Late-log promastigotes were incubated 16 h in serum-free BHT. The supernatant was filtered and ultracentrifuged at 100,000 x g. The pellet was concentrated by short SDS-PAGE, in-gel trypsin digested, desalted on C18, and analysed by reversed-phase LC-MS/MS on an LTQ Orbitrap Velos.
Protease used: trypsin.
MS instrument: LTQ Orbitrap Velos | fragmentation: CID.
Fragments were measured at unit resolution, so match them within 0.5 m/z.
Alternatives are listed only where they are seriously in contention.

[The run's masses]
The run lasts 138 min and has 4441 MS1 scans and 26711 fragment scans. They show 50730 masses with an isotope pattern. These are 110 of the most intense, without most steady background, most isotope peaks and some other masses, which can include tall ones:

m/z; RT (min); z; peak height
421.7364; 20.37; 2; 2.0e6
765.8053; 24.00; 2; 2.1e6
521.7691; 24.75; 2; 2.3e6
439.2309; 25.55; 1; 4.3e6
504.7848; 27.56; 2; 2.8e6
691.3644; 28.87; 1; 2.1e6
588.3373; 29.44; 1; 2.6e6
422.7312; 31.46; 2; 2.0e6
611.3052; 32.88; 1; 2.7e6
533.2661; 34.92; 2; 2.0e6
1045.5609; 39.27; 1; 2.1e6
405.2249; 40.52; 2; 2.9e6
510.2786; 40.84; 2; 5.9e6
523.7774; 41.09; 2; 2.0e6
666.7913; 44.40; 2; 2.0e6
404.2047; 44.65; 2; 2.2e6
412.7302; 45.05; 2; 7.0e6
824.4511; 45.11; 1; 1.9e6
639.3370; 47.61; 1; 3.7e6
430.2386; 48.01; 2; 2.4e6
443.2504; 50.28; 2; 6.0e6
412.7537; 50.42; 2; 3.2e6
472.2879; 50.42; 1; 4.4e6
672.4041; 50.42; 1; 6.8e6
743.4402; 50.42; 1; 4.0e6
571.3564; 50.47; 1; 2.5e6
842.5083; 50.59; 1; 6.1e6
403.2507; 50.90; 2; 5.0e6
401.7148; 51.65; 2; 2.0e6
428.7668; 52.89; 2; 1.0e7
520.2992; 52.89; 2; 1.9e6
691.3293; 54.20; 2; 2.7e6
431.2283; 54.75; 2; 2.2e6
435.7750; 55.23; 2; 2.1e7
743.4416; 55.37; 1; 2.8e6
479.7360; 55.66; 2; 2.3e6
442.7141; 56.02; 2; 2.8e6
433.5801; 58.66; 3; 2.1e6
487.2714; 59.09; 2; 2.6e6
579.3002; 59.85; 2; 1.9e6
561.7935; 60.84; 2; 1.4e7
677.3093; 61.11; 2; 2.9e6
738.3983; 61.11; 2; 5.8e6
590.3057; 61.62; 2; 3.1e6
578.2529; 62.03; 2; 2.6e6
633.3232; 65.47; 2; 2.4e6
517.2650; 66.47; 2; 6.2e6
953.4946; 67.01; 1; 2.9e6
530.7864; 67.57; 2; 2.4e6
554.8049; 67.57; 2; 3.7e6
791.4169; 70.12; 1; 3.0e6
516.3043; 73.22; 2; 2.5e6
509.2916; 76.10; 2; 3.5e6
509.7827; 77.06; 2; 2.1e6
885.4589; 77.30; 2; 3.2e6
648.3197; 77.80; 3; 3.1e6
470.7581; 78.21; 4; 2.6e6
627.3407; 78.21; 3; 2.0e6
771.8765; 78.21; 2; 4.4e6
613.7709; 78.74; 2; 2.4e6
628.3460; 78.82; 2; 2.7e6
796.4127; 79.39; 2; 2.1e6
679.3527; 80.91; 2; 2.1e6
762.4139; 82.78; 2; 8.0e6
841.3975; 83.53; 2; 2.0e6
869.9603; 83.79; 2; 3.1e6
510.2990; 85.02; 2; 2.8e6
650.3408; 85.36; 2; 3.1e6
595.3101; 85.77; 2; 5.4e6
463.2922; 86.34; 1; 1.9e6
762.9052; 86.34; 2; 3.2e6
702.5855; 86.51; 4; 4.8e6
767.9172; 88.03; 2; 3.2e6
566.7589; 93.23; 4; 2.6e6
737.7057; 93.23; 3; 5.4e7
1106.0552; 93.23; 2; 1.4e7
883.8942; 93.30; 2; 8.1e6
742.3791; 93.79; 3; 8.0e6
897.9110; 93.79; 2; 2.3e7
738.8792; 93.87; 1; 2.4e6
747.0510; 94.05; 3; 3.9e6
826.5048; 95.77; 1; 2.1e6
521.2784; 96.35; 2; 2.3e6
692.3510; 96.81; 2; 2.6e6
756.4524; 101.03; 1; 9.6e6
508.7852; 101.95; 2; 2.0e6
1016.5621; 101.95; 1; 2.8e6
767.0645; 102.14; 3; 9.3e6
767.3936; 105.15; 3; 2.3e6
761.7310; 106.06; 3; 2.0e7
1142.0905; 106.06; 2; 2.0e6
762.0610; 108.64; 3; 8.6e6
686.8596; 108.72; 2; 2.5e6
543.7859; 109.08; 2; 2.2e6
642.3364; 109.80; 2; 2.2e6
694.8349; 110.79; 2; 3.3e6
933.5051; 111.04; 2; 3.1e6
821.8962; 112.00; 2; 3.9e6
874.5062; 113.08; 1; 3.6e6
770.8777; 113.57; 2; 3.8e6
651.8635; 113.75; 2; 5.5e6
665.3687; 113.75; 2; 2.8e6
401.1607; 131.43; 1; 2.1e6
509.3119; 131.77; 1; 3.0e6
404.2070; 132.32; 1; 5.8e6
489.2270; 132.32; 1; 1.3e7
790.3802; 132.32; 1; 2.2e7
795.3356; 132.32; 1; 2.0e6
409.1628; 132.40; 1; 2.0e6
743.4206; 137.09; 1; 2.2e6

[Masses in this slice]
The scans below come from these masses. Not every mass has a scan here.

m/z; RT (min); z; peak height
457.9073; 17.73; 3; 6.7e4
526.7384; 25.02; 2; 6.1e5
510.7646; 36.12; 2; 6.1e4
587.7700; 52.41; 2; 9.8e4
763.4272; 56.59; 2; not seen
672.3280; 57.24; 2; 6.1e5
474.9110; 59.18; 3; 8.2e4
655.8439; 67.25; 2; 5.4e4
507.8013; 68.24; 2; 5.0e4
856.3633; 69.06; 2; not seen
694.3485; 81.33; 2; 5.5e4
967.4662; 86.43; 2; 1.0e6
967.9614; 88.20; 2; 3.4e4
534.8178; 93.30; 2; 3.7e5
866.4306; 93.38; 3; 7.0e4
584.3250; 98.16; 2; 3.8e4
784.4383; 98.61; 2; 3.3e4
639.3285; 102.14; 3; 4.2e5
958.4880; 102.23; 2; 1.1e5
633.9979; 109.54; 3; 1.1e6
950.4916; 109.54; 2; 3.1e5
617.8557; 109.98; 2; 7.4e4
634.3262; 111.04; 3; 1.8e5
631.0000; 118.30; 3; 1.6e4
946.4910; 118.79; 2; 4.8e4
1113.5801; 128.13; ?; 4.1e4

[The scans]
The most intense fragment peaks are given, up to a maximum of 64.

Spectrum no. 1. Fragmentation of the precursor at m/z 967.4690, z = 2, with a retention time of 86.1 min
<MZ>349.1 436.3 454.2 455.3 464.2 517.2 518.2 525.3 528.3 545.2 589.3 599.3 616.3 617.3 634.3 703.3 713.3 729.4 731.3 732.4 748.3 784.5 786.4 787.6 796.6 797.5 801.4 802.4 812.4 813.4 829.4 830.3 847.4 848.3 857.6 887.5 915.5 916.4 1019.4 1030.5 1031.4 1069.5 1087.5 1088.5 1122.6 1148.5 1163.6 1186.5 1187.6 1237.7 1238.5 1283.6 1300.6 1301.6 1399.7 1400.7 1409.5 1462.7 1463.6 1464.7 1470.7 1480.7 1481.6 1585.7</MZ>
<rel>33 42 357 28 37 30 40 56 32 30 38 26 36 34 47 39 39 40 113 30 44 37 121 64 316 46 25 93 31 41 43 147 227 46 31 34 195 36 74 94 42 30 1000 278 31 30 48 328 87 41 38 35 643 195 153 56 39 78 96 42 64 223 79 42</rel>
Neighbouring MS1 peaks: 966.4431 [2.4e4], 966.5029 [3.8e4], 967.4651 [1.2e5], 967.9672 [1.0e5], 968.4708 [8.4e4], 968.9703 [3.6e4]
Peaks accounted for:
- 454.2: y4
- 525.3: y5
- 729.4: y7
- 786.4: y8
- 915.5: y9
- 1030.5: y10
- 1087.5: y11
- 1186.5: y12
- 1300.6: y13
- 1399.7: y14
- 1470.7: y15
- 349.1: b3
- 464.2: b4
- 634.3: b6
- 748.3: b7
- 847.4: b8
- 1019.4: b10
- 1148.5: b11
- 1409.5: b14
- 1480.7: b15
- 1069.5: y11-H2O
- 1283.6: y13-NH3
- 517.2: b5-H2O
- 518.2: b5-NH3
- 616.3: b6-H2O
- 731.3: b7-NH3
- 829.4: b8-H2O
- 830.3: b8-NH3
- 887.5: b9-NH3
- 1462.7: b15-H2O
- 1463.6: b15-NH3
- 455.3: y4 M+1
- 732.4: b7-NH3 M+1
- 787.6: y8 M+1
- 848.3: b8 M+1
- 916.4: y9 M+1
- 1031.4: y10 M+1
- 1088.5: y11 M+1
- 1187.6: y12 M+1
- 1301.6: y13 M+1
- 1400.7: y14 M+1
- 1464.7: b15-NH3 M+1
- 1481.6: b15 M+1
Peptide: YGQDAVNVGDEGGFAPPIK [firm]

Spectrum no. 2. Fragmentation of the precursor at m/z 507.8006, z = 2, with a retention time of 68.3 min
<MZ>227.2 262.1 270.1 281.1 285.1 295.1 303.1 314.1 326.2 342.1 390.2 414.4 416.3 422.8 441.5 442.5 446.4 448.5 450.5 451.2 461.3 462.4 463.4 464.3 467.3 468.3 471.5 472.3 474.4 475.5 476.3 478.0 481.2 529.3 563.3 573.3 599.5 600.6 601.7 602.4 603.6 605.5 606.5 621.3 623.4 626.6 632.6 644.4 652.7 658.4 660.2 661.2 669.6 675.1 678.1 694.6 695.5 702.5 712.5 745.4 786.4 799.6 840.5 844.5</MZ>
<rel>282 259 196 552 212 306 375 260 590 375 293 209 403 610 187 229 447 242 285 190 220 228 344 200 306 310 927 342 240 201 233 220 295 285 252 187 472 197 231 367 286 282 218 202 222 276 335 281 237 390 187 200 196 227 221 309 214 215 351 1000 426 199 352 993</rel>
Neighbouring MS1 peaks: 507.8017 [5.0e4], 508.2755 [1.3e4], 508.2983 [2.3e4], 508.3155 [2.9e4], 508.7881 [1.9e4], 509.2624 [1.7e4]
Peaks accounted for:
- 303.1: y2
- 416.3: y3
- 529.3: y4
- 658.4: y5
- 745.4: y6
- 844.5: y7
- 422.8: y7++
- 270.1: b3
- 599.5: b6
- 712.5: b7
- 840.5: b8
- 285.1: y2-H2O
- 600.6: b6 M+1
Peptide: AVVSEILQR [firm]

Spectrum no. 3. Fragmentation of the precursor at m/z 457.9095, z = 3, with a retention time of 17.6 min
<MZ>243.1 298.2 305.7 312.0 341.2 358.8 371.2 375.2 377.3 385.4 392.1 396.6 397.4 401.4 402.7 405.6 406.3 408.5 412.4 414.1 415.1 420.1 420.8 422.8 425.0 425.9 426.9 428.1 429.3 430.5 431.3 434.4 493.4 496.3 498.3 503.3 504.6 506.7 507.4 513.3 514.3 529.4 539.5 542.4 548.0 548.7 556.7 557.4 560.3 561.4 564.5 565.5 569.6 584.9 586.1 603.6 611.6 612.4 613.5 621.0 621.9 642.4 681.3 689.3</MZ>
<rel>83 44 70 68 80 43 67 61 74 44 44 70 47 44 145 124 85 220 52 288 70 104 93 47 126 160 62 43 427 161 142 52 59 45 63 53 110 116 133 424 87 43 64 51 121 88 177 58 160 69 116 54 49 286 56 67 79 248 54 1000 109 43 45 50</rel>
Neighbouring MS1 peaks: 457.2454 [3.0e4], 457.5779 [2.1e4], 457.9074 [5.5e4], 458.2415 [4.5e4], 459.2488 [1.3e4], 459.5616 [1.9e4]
Peaks accounted for:
- 375.2: y3
- 503.3: y4
- 560.3: y5
- 689.3: y6
- 429.3: y8++
- 564.5: y11++
- 621.0: y12++
- 243.1: b2
- 371.2: b3
- 513.3: b5
- 681.3: b7
- 405.6: b8++
- 514.3: b5 M+1
- 561.4: y5 M+1
Peptide: KNQAAPAEGQTVR at M+2 [firm]

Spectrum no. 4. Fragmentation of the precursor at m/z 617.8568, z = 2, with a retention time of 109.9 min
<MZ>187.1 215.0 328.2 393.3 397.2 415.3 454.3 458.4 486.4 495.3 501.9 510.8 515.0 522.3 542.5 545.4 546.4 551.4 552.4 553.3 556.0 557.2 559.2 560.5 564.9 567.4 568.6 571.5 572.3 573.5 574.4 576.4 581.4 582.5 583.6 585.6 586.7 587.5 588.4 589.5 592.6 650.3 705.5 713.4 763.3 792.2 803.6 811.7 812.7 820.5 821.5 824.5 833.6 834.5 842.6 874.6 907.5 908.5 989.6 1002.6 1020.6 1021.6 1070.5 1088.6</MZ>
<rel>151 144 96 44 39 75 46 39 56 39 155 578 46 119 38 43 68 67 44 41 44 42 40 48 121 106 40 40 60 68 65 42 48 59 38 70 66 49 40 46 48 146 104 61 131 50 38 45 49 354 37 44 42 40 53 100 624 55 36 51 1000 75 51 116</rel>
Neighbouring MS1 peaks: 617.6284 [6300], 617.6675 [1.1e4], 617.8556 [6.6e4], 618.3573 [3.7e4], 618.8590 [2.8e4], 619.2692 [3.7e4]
Peaks accounted for:
- 393.3: y3
- 522.3: y4
- 650.3: y5
- 763.3: y6
- 820.5: y7
- 907.5: y8
- 1020.6: y9
- 510.8: y9++
- 215.0: b2
- 328.2: b3
- 415.3: b4
- 713.4: b7
- 989.6: b9
- 1088.6: b10
- 1002.6: y9-H2O
- 501.9: y9-H2O++
- 397.2: b4-H2O
- 824.5: b8-H2O
- 1070.5: b10-H2O
- 187.1: a2
- 567.4: y10++ or b6-H2O
- 821.5: y7 M+1
- 908.5: y8 M+1
- 1021.6: y9 M+1
Peptide: TILSGLQEFVK [firm]

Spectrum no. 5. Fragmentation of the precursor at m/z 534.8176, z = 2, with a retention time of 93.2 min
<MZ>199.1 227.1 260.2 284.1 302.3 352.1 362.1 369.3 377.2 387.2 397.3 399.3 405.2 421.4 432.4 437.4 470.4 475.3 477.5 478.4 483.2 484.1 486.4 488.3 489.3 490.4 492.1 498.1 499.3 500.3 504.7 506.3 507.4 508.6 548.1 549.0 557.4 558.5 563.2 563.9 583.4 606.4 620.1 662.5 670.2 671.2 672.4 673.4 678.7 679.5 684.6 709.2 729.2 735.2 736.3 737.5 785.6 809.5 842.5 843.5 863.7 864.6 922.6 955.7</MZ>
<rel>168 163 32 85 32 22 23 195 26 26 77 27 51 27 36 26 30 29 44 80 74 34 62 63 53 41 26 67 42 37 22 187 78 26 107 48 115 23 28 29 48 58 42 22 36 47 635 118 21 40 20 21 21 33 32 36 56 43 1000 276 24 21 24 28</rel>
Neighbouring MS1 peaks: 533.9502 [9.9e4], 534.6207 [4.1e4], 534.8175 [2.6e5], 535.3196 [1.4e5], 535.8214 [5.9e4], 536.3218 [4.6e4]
Peaks accounted for:
- 260.2: y2
- 486.4: y4
- 557.4: y5
- 672.4: y6
- 842.5: y8
- 955.7: y9
- 478.4: y9++
- 227.1: b2
- 284.1: b3
- 397.3: b4
- 583.4: b6
- 809.5: b8
- 922.6: b9
- 662.5: b7-H2O
- 199.1: a2
- 369.3: a4
- 558.5: y5 M+1
- 673.4: y6 M+1
- 843.5: y8 M+1
Peptide: LLGIDAPELK [firm]

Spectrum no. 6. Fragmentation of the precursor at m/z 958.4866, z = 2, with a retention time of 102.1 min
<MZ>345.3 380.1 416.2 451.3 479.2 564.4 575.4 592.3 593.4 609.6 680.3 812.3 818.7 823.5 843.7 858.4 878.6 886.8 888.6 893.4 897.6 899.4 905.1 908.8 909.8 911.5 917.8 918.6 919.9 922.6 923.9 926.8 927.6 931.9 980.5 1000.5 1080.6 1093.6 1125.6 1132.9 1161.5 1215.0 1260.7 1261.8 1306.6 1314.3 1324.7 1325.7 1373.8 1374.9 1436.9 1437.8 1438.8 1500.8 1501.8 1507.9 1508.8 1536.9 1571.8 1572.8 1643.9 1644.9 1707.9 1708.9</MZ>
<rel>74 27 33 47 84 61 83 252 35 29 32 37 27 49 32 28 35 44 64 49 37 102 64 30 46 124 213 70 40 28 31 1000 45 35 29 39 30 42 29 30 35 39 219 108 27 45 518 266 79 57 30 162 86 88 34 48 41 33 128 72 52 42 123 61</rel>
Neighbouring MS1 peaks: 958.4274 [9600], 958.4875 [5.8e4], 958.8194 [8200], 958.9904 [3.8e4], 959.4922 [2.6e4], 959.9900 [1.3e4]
Peaks accounted for:
- 345.3: y3
- 416.2: y4
- 823.5: y7
- 1080.6: y9
- 1324.7: y11
- 1437.8: y12
- 1536.9: y13
- 1707.9: y15
- 380.1: b4
- 479.2: b5
- 592.3: b6
- 1093.6: b10
- 1500.8: b13
- 1571.8: b14
- 1306.6: y11-H2O
- 575.4: b6-NH3
- 451.3: a5
- 564.4: a6
- 593.4: b6 M+1
- 1325.7: y11 M+1
- 1438.8: y12 M+1
- 1501.8: b13 M+1
- 1572.8: b14 M+1
- 1708.9: y15 M+1
Peptide: HAGNVLPFQEFM(ox)IAPTK [firm]

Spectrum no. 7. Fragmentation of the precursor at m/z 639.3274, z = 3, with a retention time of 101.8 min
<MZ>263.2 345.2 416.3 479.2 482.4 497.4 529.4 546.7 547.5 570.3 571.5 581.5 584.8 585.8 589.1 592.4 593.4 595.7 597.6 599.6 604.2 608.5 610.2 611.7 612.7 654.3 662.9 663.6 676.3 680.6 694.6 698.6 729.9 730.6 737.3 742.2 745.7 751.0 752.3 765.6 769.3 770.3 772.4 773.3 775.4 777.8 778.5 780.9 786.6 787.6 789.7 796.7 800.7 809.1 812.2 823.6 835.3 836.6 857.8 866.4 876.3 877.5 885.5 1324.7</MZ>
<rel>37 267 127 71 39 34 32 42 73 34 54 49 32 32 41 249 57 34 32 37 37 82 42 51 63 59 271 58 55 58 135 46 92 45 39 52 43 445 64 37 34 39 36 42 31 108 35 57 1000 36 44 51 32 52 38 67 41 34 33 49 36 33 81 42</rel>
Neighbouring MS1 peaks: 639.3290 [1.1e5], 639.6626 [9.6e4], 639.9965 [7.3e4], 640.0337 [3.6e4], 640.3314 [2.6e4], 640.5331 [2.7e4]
The same neutral mass as scan 6, in a different charge state and at about the same time. Shared peaks include that scan's b5, b6, y3, y4, y7 and y11.
Peaks accounted for:
- 345.2: y3
- 416.3: y4
- 529.4: y5
- 676.3: y6
- 823.6: y7
- 1324.7: y11
- 662.9: y11++
- 479.2: b5
- 592.4: b6
- 836.6: b8
- 547.5: b10++
- 694.6: b12++
- 751.0: b13++
- 786.6: b14++
- 885.5: b16++
- 777.8: b14-H2O++ or b14-NH3++
- 593.4: b6 M+1
Peptide: HAGNVLPFQEFM(ox)IAPTK [firm]

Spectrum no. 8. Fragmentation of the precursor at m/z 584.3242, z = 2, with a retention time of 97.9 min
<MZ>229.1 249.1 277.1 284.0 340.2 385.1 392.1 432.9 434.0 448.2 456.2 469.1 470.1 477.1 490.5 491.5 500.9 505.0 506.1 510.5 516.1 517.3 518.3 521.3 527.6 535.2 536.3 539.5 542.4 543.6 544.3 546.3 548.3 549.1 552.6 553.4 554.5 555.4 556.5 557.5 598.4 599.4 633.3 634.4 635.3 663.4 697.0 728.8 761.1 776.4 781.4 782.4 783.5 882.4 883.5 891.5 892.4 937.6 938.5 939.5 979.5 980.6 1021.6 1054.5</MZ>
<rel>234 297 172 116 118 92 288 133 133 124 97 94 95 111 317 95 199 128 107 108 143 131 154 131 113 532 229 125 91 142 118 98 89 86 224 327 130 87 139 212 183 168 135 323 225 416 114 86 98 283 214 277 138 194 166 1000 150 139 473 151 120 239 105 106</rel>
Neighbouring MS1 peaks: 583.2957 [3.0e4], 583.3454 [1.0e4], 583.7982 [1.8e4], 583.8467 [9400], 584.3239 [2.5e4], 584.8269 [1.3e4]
Peaks accounted for:
- 535.2: y4
- 663.4: y5
- 776.4: y6
- 891.5: y7
- 1054.5: y8
- 277.1: b2
- 392.1: b3
- 633.3: b5
- 1021.6: b8
- 518.3: y4-NH3
- 249.1: a2
- 536.3: y4 M+1
- 892.4: y7 M+1
Peptide: LYDIQFQLK [good]

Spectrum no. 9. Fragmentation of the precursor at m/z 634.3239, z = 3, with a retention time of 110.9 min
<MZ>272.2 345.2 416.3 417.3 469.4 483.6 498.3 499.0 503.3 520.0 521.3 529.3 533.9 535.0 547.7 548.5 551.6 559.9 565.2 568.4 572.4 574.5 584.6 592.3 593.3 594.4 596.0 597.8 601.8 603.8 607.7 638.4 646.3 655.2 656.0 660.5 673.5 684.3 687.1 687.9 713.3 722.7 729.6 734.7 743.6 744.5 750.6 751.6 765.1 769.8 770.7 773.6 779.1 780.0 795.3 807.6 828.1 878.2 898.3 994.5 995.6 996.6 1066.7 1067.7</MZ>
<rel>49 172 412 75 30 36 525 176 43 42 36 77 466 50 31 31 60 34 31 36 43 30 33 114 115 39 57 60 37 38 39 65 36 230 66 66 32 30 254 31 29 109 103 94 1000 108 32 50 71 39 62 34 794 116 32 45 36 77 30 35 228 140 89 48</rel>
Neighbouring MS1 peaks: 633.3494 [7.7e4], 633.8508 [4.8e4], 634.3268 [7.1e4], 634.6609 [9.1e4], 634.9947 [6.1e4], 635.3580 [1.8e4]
Compared with scan 6, the neutral mass is about 15.01 Da lighter. Recurring here: scan 6's b6, y3 and y4.
Peaks accounted for:
- 345.2: y3
- 416.3: y4
- 529.3: y5
- 660.5: y6
- 807.6: y7
- 655.2: y11++
- 592.3: b6
- 547.7: b10++
- 687.1: b12++
- 743.6: b13++
- 779.1: b14++
- 734.7: b13-H2O++ or b13-NH3++
- 417.3: y4 M+1
Peptide: HAGNVLPFQ(deam)EFMIAPTK [fair] or HAGN(deam)VLPFQEFMIAPTK [speculative]
Same sequence; the site is what is uncertain.

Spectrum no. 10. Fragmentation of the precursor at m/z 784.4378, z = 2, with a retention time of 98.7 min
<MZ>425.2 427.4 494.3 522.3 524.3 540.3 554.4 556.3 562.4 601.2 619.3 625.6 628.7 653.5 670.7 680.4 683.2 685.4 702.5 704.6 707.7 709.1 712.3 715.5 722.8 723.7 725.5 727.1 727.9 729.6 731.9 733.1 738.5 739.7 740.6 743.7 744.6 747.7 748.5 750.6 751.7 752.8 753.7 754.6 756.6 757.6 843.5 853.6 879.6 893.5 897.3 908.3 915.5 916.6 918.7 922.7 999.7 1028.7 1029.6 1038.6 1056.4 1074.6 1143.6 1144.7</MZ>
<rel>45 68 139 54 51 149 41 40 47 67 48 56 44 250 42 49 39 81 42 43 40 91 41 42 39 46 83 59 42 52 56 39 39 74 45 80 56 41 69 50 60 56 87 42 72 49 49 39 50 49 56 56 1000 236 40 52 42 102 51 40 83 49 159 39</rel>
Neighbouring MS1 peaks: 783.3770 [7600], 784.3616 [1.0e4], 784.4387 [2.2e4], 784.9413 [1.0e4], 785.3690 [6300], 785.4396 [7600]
Peaks accounted for:
- 915.5: y9
- 1028.7: y10
- 1143.6: y11
- 685.4: y13++
- 540.3: b5
- 653.5: b6
- 750.6: b7
- 879.6: b8
- 522.3: b5-H2O
- 625.6: a6
- 916.6: y9 M+1
- 1029.6: y10 M+1
- 1144.7: y11 M+1
Peptide: VVLLDIPEGTAVGER [firm]

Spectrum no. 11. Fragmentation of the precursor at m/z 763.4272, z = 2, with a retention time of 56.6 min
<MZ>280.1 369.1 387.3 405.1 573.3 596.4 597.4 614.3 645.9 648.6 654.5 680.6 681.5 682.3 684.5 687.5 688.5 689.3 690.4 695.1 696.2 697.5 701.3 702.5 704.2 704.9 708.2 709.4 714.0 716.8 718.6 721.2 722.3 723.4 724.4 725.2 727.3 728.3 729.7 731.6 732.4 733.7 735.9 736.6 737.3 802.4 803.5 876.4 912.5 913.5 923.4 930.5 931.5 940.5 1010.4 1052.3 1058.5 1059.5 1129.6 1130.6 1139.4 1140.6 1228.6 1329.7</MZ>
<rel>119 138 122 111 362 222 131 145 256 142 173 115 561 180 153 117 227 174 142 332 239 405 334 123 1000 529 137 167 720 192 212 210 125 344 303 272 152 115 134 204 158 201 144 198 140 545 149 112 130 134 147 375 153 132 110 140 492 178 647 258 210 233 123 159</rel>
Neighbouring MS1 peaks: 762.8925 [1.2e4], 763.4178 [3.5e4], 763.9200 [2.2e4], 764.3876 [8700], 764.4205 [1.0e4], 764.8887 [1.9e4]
Peaks accounted for:
- 387.3: y3
- 573.3: y5
- 701.3: y6
- 802.4: y7
- 930.5: y8
- 1058.5: y9
- 1129.6: y10
- 1228.6: y11
- 1329.7: y12
- 714.0: y13++
- 596.4: b6
- 1010.4: b10
- 1139.4: b11
- 280.1: b3-H2O
- 369.1: a4 or y3-H2O
- 702.5: y6 M+1
- 803.5: y7 M+1
- 931.5: y8 M+1
- 1059.5: y9 M+1
- 1130.6: y10 M+1
Peptide: VPTVAQQTQGEVIR [firm]

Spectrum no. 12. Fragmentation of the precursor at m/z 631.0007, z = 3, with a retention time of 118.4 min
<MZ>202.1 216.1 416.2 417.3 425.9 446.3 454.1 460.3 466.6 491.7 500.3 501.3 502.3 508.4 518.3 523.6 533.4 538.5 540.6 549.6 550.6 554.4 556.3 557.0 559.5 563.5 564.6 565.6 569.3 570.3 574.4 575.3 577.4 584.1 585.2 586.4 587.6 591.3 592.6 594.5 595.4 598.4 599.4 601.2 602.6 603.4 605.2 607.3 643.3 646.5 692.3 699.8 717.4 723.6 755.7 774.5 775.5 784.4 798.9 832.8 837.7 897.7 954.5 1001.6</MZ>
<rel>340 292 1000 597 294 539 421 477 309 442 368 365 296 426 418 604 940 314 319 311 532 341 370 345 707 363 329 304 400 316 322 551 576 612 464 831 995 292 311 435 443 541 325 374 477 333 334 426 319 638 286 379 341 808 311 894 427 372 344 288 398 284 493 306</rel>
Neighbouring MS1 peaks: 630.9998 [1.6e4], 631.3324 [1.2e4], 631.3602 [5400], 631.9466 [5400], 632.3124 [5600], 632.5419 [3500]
Peaks accounted for:
- 446.3: y4
- 533.4: y5
- 646.5: y6
- 717.4: y7
- 774.5: y8
- 554.4: y11++
- 784.4: b8
- 897.7: b9
- 954.5: b10
- 559.5: b11++
- 723.6: b15++
- 837.7: b17++
- 775.5: y8 M+1
Peptide: AGELNVAEIGYGALSDLAK [firm]

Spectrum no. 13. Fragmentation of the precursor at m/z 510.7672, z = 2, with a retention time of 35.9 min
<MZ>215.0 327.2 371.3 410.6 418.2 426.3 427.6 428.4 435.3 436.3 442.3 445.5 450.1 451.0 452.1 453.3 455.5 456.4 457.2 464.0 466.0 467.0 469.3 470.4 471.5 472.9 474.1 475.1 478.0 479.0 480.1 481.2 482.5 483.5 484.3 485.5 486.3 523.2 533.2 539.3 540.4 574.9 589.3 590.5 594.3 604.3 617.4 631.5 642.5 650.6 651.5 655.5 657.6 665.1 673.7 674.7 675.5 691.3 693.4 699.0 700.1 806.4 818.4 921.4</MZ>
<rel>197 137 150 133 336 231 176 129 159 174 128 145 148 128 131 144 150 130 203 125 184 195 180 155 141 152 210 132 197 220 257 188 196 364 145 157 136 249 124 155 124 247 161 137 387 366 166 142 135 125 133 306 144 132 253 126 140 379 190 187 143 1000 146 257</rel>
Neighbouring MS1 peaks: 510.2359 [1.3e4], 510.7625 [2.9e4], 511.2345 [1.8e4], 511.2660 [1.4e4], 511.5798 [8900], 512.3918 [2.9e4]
Peaks accounted for:
- 418.2: y4
- 604.3: y6
- 691.3: y7
- 806.4: y8
- 921.4: y9
- 215.0: b2
Peptide: VDDSSVTIGK [good]

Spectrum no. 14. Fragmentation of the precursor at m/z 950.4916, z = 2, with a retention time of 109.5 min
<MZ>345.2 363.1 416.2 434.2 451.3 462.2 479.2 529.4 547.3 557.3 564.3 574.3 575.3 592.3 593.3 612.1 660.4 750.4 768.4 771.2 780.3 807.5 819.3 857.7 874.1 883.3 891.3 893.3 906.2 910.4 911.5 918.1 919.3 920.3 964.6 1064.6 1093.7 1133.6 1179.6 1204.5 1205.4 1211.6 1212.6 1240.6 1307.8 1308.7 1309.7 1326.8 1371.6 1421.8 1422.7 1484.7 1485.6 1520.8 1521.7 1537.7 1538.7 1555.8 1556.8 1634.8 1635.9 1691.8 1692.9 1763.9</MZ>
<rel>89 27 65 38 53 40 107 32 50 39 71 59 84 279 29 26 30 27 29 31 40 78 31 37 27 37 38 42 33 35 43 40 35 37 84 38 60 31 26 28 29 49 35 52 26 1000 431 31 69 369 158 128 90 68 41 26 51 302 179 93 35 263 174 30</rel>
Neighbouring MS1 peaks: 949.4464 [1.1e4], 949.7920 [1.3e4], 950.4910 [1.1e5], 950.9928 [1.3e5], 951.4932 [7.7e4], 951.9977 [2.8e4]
Against scan 6, this peptide measures about 15.99 Da lighter. Recurring here: that scan's b5, b6, y3 and y4. Moved by the same mass: scan 6's b13 to 1484.7, b14 to 1555.8, y7 to 807.5, y9 to 1064.6, y11 to 1308.7.
Peaks accounted for:
- 345.2: y3
- 416.2: y4
- 529.4: y5
- 660.4: y6
- 807.5: y7
- 1064.6: y9
- 1211.6: y10
- 1308.7: y11
- 1421.8: y12
- 1520.8: y13
- 1634.8: y14
- 1691.8: y15
- 479.2: b5
- 592.3: b6
- 964.6: b9
- 1240.6: b11
- 1371.6: b12
- 1484.7: b13
- 1555.8: b14
- 363.1: b4-NH3
- 462.2: b5-NH3
- 574.3: b6-H2O
- 575.3: b6-NH3
- 819.3: b8-NH3
- 1537.7: b14-H2O
- 1538.7: b14-NH3
- 451.3: a5
- 564.3: a6
- 593.3: b6 M+1
- 1309.7: y11 M+1
- 1422.7: y12 M+1
- 1485.6: b13 M+1
- 1521.7: y13 M+1
- 1556.8: b14 M+1
- 1692.9: y15 M+1
Peptide: HAGNVLPFQEFMIAPTK [firm]

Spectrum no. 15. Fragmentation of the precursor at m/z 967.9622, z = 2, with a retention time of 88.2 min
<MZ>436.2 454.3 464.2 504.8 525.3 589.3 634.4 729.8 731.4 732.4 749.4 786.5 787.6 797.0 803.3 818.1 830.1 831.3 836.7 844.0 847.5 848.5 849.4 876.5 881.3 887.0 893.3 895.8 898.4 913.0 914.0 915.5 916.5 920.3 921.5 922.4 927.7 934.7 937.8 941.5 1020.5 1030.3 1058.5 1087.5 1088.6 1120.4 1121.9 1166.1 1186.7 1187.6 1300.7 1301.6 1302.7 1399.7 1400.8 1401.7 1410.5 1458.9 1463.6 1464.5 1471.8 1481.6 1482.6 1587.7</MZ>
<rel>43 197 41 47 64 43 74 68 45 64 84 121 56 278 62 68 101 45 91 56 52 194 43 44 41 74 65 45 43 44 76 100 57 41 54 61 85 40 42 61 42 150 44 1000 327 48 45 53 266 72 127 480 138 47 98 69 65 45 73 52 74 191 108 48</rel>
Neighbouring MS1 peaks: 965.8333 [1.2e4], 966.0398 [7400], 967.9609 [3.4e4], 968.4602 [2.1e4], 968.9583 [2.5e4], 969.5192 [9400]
Compared with scan 1, this peptide measures about 0.99 Da heavier. Recurring here: that scan's b4, b6, y4, y5, y8, y9, y11 and y12.
Peaks accounted for:
- 454.3: y4
- 525.3: y5
- 786.5: y8
- 915.5: y9
- 1087.5: y11
- 1186.7: y12
- 1301.6: y13
- 1400.8: y14
- 1471.8: y15
- 464.2: b4
- 634.4: b6
- 749.4: b7
- 848.5: b8
- 1020.5: b10
- 1410.5: b14
- 1481.6: b15
- 898.4: y9-NH3
- 731.4: b7-H2O
- 732.4: b7-NH3
- 1463.6: b15-H2O
- 787.6: y8 M+1
- 849.4: b8 M+1
- 916.5: y9 M+1
- 1088.6: y11 M+1
- 1187.6: y12 M+1
- 1302.7: y13 M+1
- 1401.7: y14 M+1
- 1482.6: b15 M+1
Peptide: YGQDAVN(deam)VGDEGGFAPPIK [good]

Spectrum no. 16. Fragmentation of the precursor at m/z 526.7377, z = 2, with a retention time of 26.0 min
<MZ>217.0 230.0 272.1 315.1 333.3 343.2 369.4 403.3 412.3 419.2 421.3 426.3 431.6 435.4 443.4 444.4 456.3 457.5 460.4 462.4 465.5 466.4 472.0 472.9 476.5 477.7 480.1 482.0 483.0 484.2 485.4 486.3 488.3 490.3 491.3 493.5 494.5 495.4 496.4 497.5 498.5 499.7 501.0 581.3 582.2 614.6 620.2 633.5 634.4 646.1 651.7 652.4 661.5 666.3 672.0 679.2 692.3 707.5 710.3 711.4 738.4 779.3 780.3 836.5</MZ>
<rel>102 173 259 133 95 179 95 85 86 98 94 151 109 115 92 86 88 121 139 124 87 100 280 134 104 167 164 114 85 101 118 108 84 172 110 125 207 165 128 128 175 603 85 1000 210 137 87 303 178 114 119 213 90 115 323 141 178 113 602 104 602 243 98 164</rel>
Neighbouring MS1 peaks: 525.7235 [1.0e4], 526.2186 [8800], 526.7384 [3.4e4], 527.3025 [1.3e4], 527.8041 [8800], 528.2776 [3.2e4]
Peaks accounted for:
- 333.3: y3
- 480.1: y4
- 581.3: y5
- 710.3: y6
- 230.0: b3
- 343.2: b4
- 472.0: b5
- 315.1: a4 or y3-H2O
- 582.2: y5 M+1
- 711.4: y6 M+1
Peptide: DGGLETM(ox)TGR [firm]

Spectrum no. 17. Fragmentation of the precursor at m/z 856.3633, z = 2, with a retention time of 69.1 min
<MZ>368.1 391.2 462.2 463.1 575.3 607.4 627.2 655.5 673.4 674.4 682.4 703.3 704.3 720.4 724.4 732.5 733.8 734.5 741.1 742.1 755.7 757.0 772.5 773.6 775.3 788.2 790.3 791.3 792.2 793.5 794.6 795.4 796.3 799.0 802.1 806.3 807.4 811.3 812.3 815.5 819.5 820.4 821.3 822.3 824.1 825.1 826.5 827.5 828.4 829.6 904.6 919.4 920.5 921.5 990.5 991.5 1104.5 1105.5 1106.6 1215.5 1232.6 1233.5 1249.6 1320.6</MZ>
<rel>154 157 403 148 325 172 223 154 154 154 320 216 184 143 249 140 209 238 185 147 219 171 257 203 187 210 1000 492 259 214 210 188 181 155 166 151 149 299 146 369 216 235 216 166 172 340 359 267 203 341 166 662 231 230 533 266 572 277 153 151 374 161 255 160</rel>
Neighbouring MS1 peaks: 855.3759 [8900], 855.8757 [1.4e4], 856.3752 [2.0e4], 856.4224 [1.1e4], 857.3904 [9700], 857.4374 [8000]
Peaks accounted for:
- 391.2: y3
- 462.2: y4
- 575.3: y5
- 790.3: y7
- 919.4: y8
- 990.5: y9
- 1105.5: y10
- 1233.5: y11
- 1249.6: b11
- 1320.6: b12
- 775.3: b7-NH3
- 703.3: y6 or b6-H2O
- 463.1: y4 M+1
- 791.3: y7 M+1
- 920.5: y8 M+1
- 991.5: y9 M+1
- 1106.6: y10 M+1
Peptide: MSQMQDAESQIAESR at M+1 [fair] or MSQ(deam)MQDAESQIAESR [speculative]
The 1 Da shift has two readings: isotope or deamidation.

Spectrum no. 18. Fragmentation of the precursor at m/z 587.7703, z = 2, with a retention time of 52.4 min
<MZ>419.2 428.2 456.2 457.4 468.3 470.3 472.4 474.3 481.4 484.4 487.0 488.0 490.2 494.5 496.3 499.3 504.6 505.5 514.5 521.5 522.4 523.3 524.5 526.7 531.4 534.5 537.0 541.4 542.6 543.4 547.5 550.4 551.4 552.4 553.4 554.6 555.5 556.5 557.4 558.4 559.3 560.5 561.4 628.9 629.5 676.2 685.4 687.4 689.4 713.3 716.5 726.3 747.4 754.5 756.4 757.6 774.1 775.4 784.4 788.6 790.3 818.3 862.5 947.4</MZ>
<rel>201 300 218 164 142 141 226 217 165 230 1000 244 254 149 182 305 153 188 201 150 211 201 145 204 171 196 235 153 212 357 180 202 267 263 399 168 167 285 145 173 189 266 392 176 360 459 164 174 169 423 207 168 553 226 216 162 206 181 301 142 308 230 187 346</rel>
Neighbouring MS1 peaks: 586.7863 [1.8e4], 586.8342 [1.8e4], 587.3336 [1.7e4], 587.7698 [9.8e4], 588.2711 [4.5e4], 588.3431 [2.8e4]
Peaks accounted for:
- 419.2: y3
- 490.2: y4
- 561.4: y5
- 676.2: y6
- 747.4: y7
- 818.3: y8
- 428.2: b4
- 499.3: b5
- 685.4: b7
- 756.4: b8
Peptide: (ac)-SLNAADAADER [firm]

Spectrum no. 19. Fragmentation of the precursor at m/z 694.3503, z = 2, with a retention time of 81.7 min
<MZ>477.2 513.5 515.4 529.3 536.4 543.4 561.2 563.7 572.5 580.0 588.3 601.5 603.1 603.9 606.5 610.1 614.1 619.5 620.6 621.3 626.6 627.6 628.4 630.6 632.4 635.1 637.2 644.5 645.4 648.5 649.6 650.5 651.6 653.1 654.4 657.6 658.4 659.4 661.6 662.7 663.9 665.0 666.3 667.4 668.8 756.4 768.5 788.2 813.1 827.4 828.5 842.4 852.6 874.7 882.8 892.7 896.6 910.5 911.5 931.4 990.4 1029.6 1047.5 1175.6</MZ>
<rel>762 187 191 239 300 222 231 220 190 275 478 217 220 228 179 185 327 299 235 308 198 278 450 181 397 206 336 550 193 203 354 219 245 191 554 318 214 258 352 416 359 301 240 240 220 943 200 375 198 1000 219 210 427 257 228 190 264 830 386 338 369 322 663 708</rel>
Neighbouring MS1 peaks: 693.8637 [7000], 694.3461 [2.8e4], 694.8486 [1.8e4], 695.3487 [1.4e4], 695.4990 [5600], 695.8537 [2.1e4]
Peaks accounted for:
- 536.4: y4
- 756.4: y6
- 827.4: y7
- 990.4: y8
- 1047.5: y9
- 1175.6: y11
- 588.3: y11++
- 561.2: b6
- 632.4: b7
- 852.6: b9
- 543.4: b6-H2O
- 828.5: y7 M+1
Peptide: VLGAGYAGYLM(ox)EK [firm]

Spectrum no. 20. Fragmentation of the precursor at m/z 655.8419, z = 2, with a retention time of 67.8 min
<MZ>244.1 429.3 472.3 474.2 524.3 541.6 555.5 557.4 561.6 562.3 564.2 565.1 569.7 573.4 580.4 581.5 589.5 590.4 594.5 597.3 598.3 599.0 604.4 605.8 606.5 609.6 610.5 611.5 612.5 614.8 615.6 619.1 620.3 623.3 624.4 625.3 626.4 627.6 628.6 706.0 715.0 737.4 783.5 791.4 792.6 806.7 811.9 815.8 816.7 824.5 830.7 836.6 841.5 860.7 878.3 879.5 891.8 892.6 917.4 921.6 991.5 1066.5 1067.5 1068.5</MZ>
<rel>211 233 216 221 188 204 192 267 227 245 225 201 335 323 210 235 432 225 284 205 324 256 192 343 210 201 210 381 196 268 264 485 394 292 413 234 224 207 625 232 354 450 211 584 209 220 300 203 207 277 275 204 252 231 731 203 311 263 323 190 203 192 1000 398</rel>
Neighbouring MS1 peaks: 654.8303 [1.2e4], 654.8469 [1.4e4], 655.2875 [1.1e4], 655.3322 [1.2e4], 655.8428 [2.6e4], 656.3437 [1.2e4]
Peaks accounted for:
- 244.1: y2
- 429.3: y4
- 557.4: y5
- 628.6: y6
- 791.4: y7
- 878.3: y8
- 991.5: y9
- 569.7: y10++
- 605.8: y11++
- 1067.5: b10
- 921.6: b9-H2O
- 792.6: y7 M+1
- 879.5: y8 M+1
- 1068.5: b10 M+1
Peptide: TAFLSYAQGQPK [firm]

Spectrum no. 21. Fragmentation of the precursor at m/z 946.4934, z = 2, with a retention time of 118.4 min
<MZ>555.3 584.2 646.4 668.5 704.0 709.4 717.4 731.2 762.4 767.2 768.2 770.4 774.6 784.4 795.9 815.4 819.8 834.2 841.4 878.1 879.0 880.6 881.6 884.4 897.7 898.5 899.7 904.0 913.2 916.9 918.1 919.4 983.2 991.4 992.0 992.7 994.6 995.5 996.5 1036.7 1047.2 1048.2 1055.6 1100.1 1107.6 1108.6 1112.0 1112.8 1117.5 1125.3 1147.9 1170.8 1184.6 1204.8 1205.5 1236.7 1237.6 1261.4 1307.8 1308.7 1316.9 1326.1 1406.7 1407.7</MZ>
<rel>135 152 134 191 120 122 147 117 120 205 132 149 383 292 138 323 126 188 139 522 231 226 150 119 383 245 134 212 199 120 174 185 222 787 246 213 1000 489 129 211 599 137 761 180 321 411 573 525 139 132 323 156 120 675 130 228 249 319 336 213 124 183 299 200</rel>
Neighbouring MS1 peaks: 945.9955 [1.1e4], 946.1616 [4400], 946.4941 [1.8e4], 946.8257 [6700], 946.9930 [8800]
Peaks accounted for:
- 646.4: y6
- 717.4: y7
- 774.6: y8
- 994.6: y10
- 1107.6: y11
- 1236.7: y12
- 1307.8: y13
- 1406.7: y14
- 704.0: y14++
- 584.2: b6
- 784.4: b8
- 1117.5: b11
- 995.5: y10 M+1
- 1308.7: y13 M+1
- 1407.7: y14 M+1
Peptide: AGELNVAEIGYGALSDLAK at M+1 [firm]

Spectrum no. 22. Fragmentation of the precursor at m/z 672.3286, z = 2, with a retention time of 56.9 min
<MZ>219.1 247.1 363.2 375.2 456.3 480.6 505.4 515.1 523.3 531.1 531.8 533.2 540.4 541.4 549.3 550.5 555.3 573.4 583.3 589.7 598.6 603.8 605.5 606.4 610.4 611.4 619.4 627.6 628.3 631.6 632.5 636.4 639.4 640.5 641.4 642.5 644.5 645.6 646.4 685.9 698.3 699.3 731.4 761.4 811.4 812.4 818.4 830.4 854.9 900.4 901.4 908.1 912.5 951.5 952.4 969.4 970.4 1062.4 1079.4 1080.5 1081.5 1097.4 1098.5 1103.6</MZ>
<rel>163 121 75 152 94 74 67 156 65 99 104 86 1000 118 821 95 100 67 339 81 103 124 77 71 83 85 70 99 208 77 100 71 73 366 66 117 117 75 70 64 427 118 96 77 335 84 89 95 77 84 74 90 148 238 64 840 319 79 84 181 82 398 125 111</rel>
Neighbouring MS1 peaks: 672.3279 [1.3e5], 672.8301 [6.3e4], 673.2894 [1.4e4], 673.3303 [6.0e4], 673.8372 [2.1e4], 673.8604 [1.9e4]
Peaks accounted for:
- 363.2: y3
- 583.3: y5
- 698.3: y6
- 811.4: y7
- 912.5: y8
- 969.4: y9
- 1097.4: y10
- 549.3: y10++
- 247.1: b2
- 375.2: b3
- 533.2: b5
- 761.4: b7
- 818.4: b8
- 951.5: y9-H2O
- 1080.5: y10-NH3
- 540.4: y10-H2O++
- 628.3: b6-H2O
- 219.1: a2
- 505.4: a5
- 699.3: y6 M+1
- 812.4: y7 M+1
- 970.4: y9 M+1
- 1081.5: y10-NH3 M+1
- 1098.5: y10 M+1
Peptide: FVQGTIDGYESK [firm]

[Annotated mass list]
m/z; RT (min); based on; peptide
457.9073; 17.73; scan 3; KNQAAPAEGQTVR at M+2
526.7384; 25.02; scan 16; DGGLETM(ox)TGR
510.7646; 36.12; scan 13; VDDSSVTIGK
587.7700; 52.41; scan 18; (ac)-SLNAADAADER
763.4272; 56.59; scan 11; VPTVAQQTQGEVIR
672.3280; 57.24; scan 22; FVQGTIDGYESK
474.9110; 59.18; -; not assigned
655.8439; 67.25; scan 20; TAFLSYAQGQPK
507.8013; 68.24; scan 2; AVVSEILQR
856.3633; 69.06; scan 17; MSQMQDAESQIAESR at M+1 (uncertain)
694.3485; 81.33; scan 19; VLGAGYAGYLM(ox)EK
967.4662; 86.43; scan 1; YGQDAVNVGDEGGFAPPIK
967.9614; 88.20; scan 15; YGQDAVN(deam)VGDEGGFAPPIK
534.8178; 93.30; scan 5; LLGIDAPELK
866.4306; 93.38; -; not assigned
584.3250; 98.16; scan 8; LYDIQFQLK
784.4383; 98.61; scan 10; VVLLDIPEGTAVGER
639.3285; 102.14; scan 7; HAGNVLPFQEFM(ox)IAPTK
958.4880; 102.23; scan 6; HAGNVLPFQEFM(ox)IAPTK
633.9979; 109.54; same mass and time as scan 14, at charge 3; HAGNVLPFQEFMIAPTK
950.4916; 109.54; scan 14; HAGNVLPFQEFMIAPTK
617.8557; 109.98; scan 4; TILSGLQEFVK
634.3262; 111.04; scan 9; HAGNVLPFQ(deam)EFMIAPTK (site uncertain)
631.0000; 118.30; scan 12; AGELNVAEIGYGALSDLAK
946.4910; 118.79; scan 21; AGELNVAEIGYGALSDLAK at M+1
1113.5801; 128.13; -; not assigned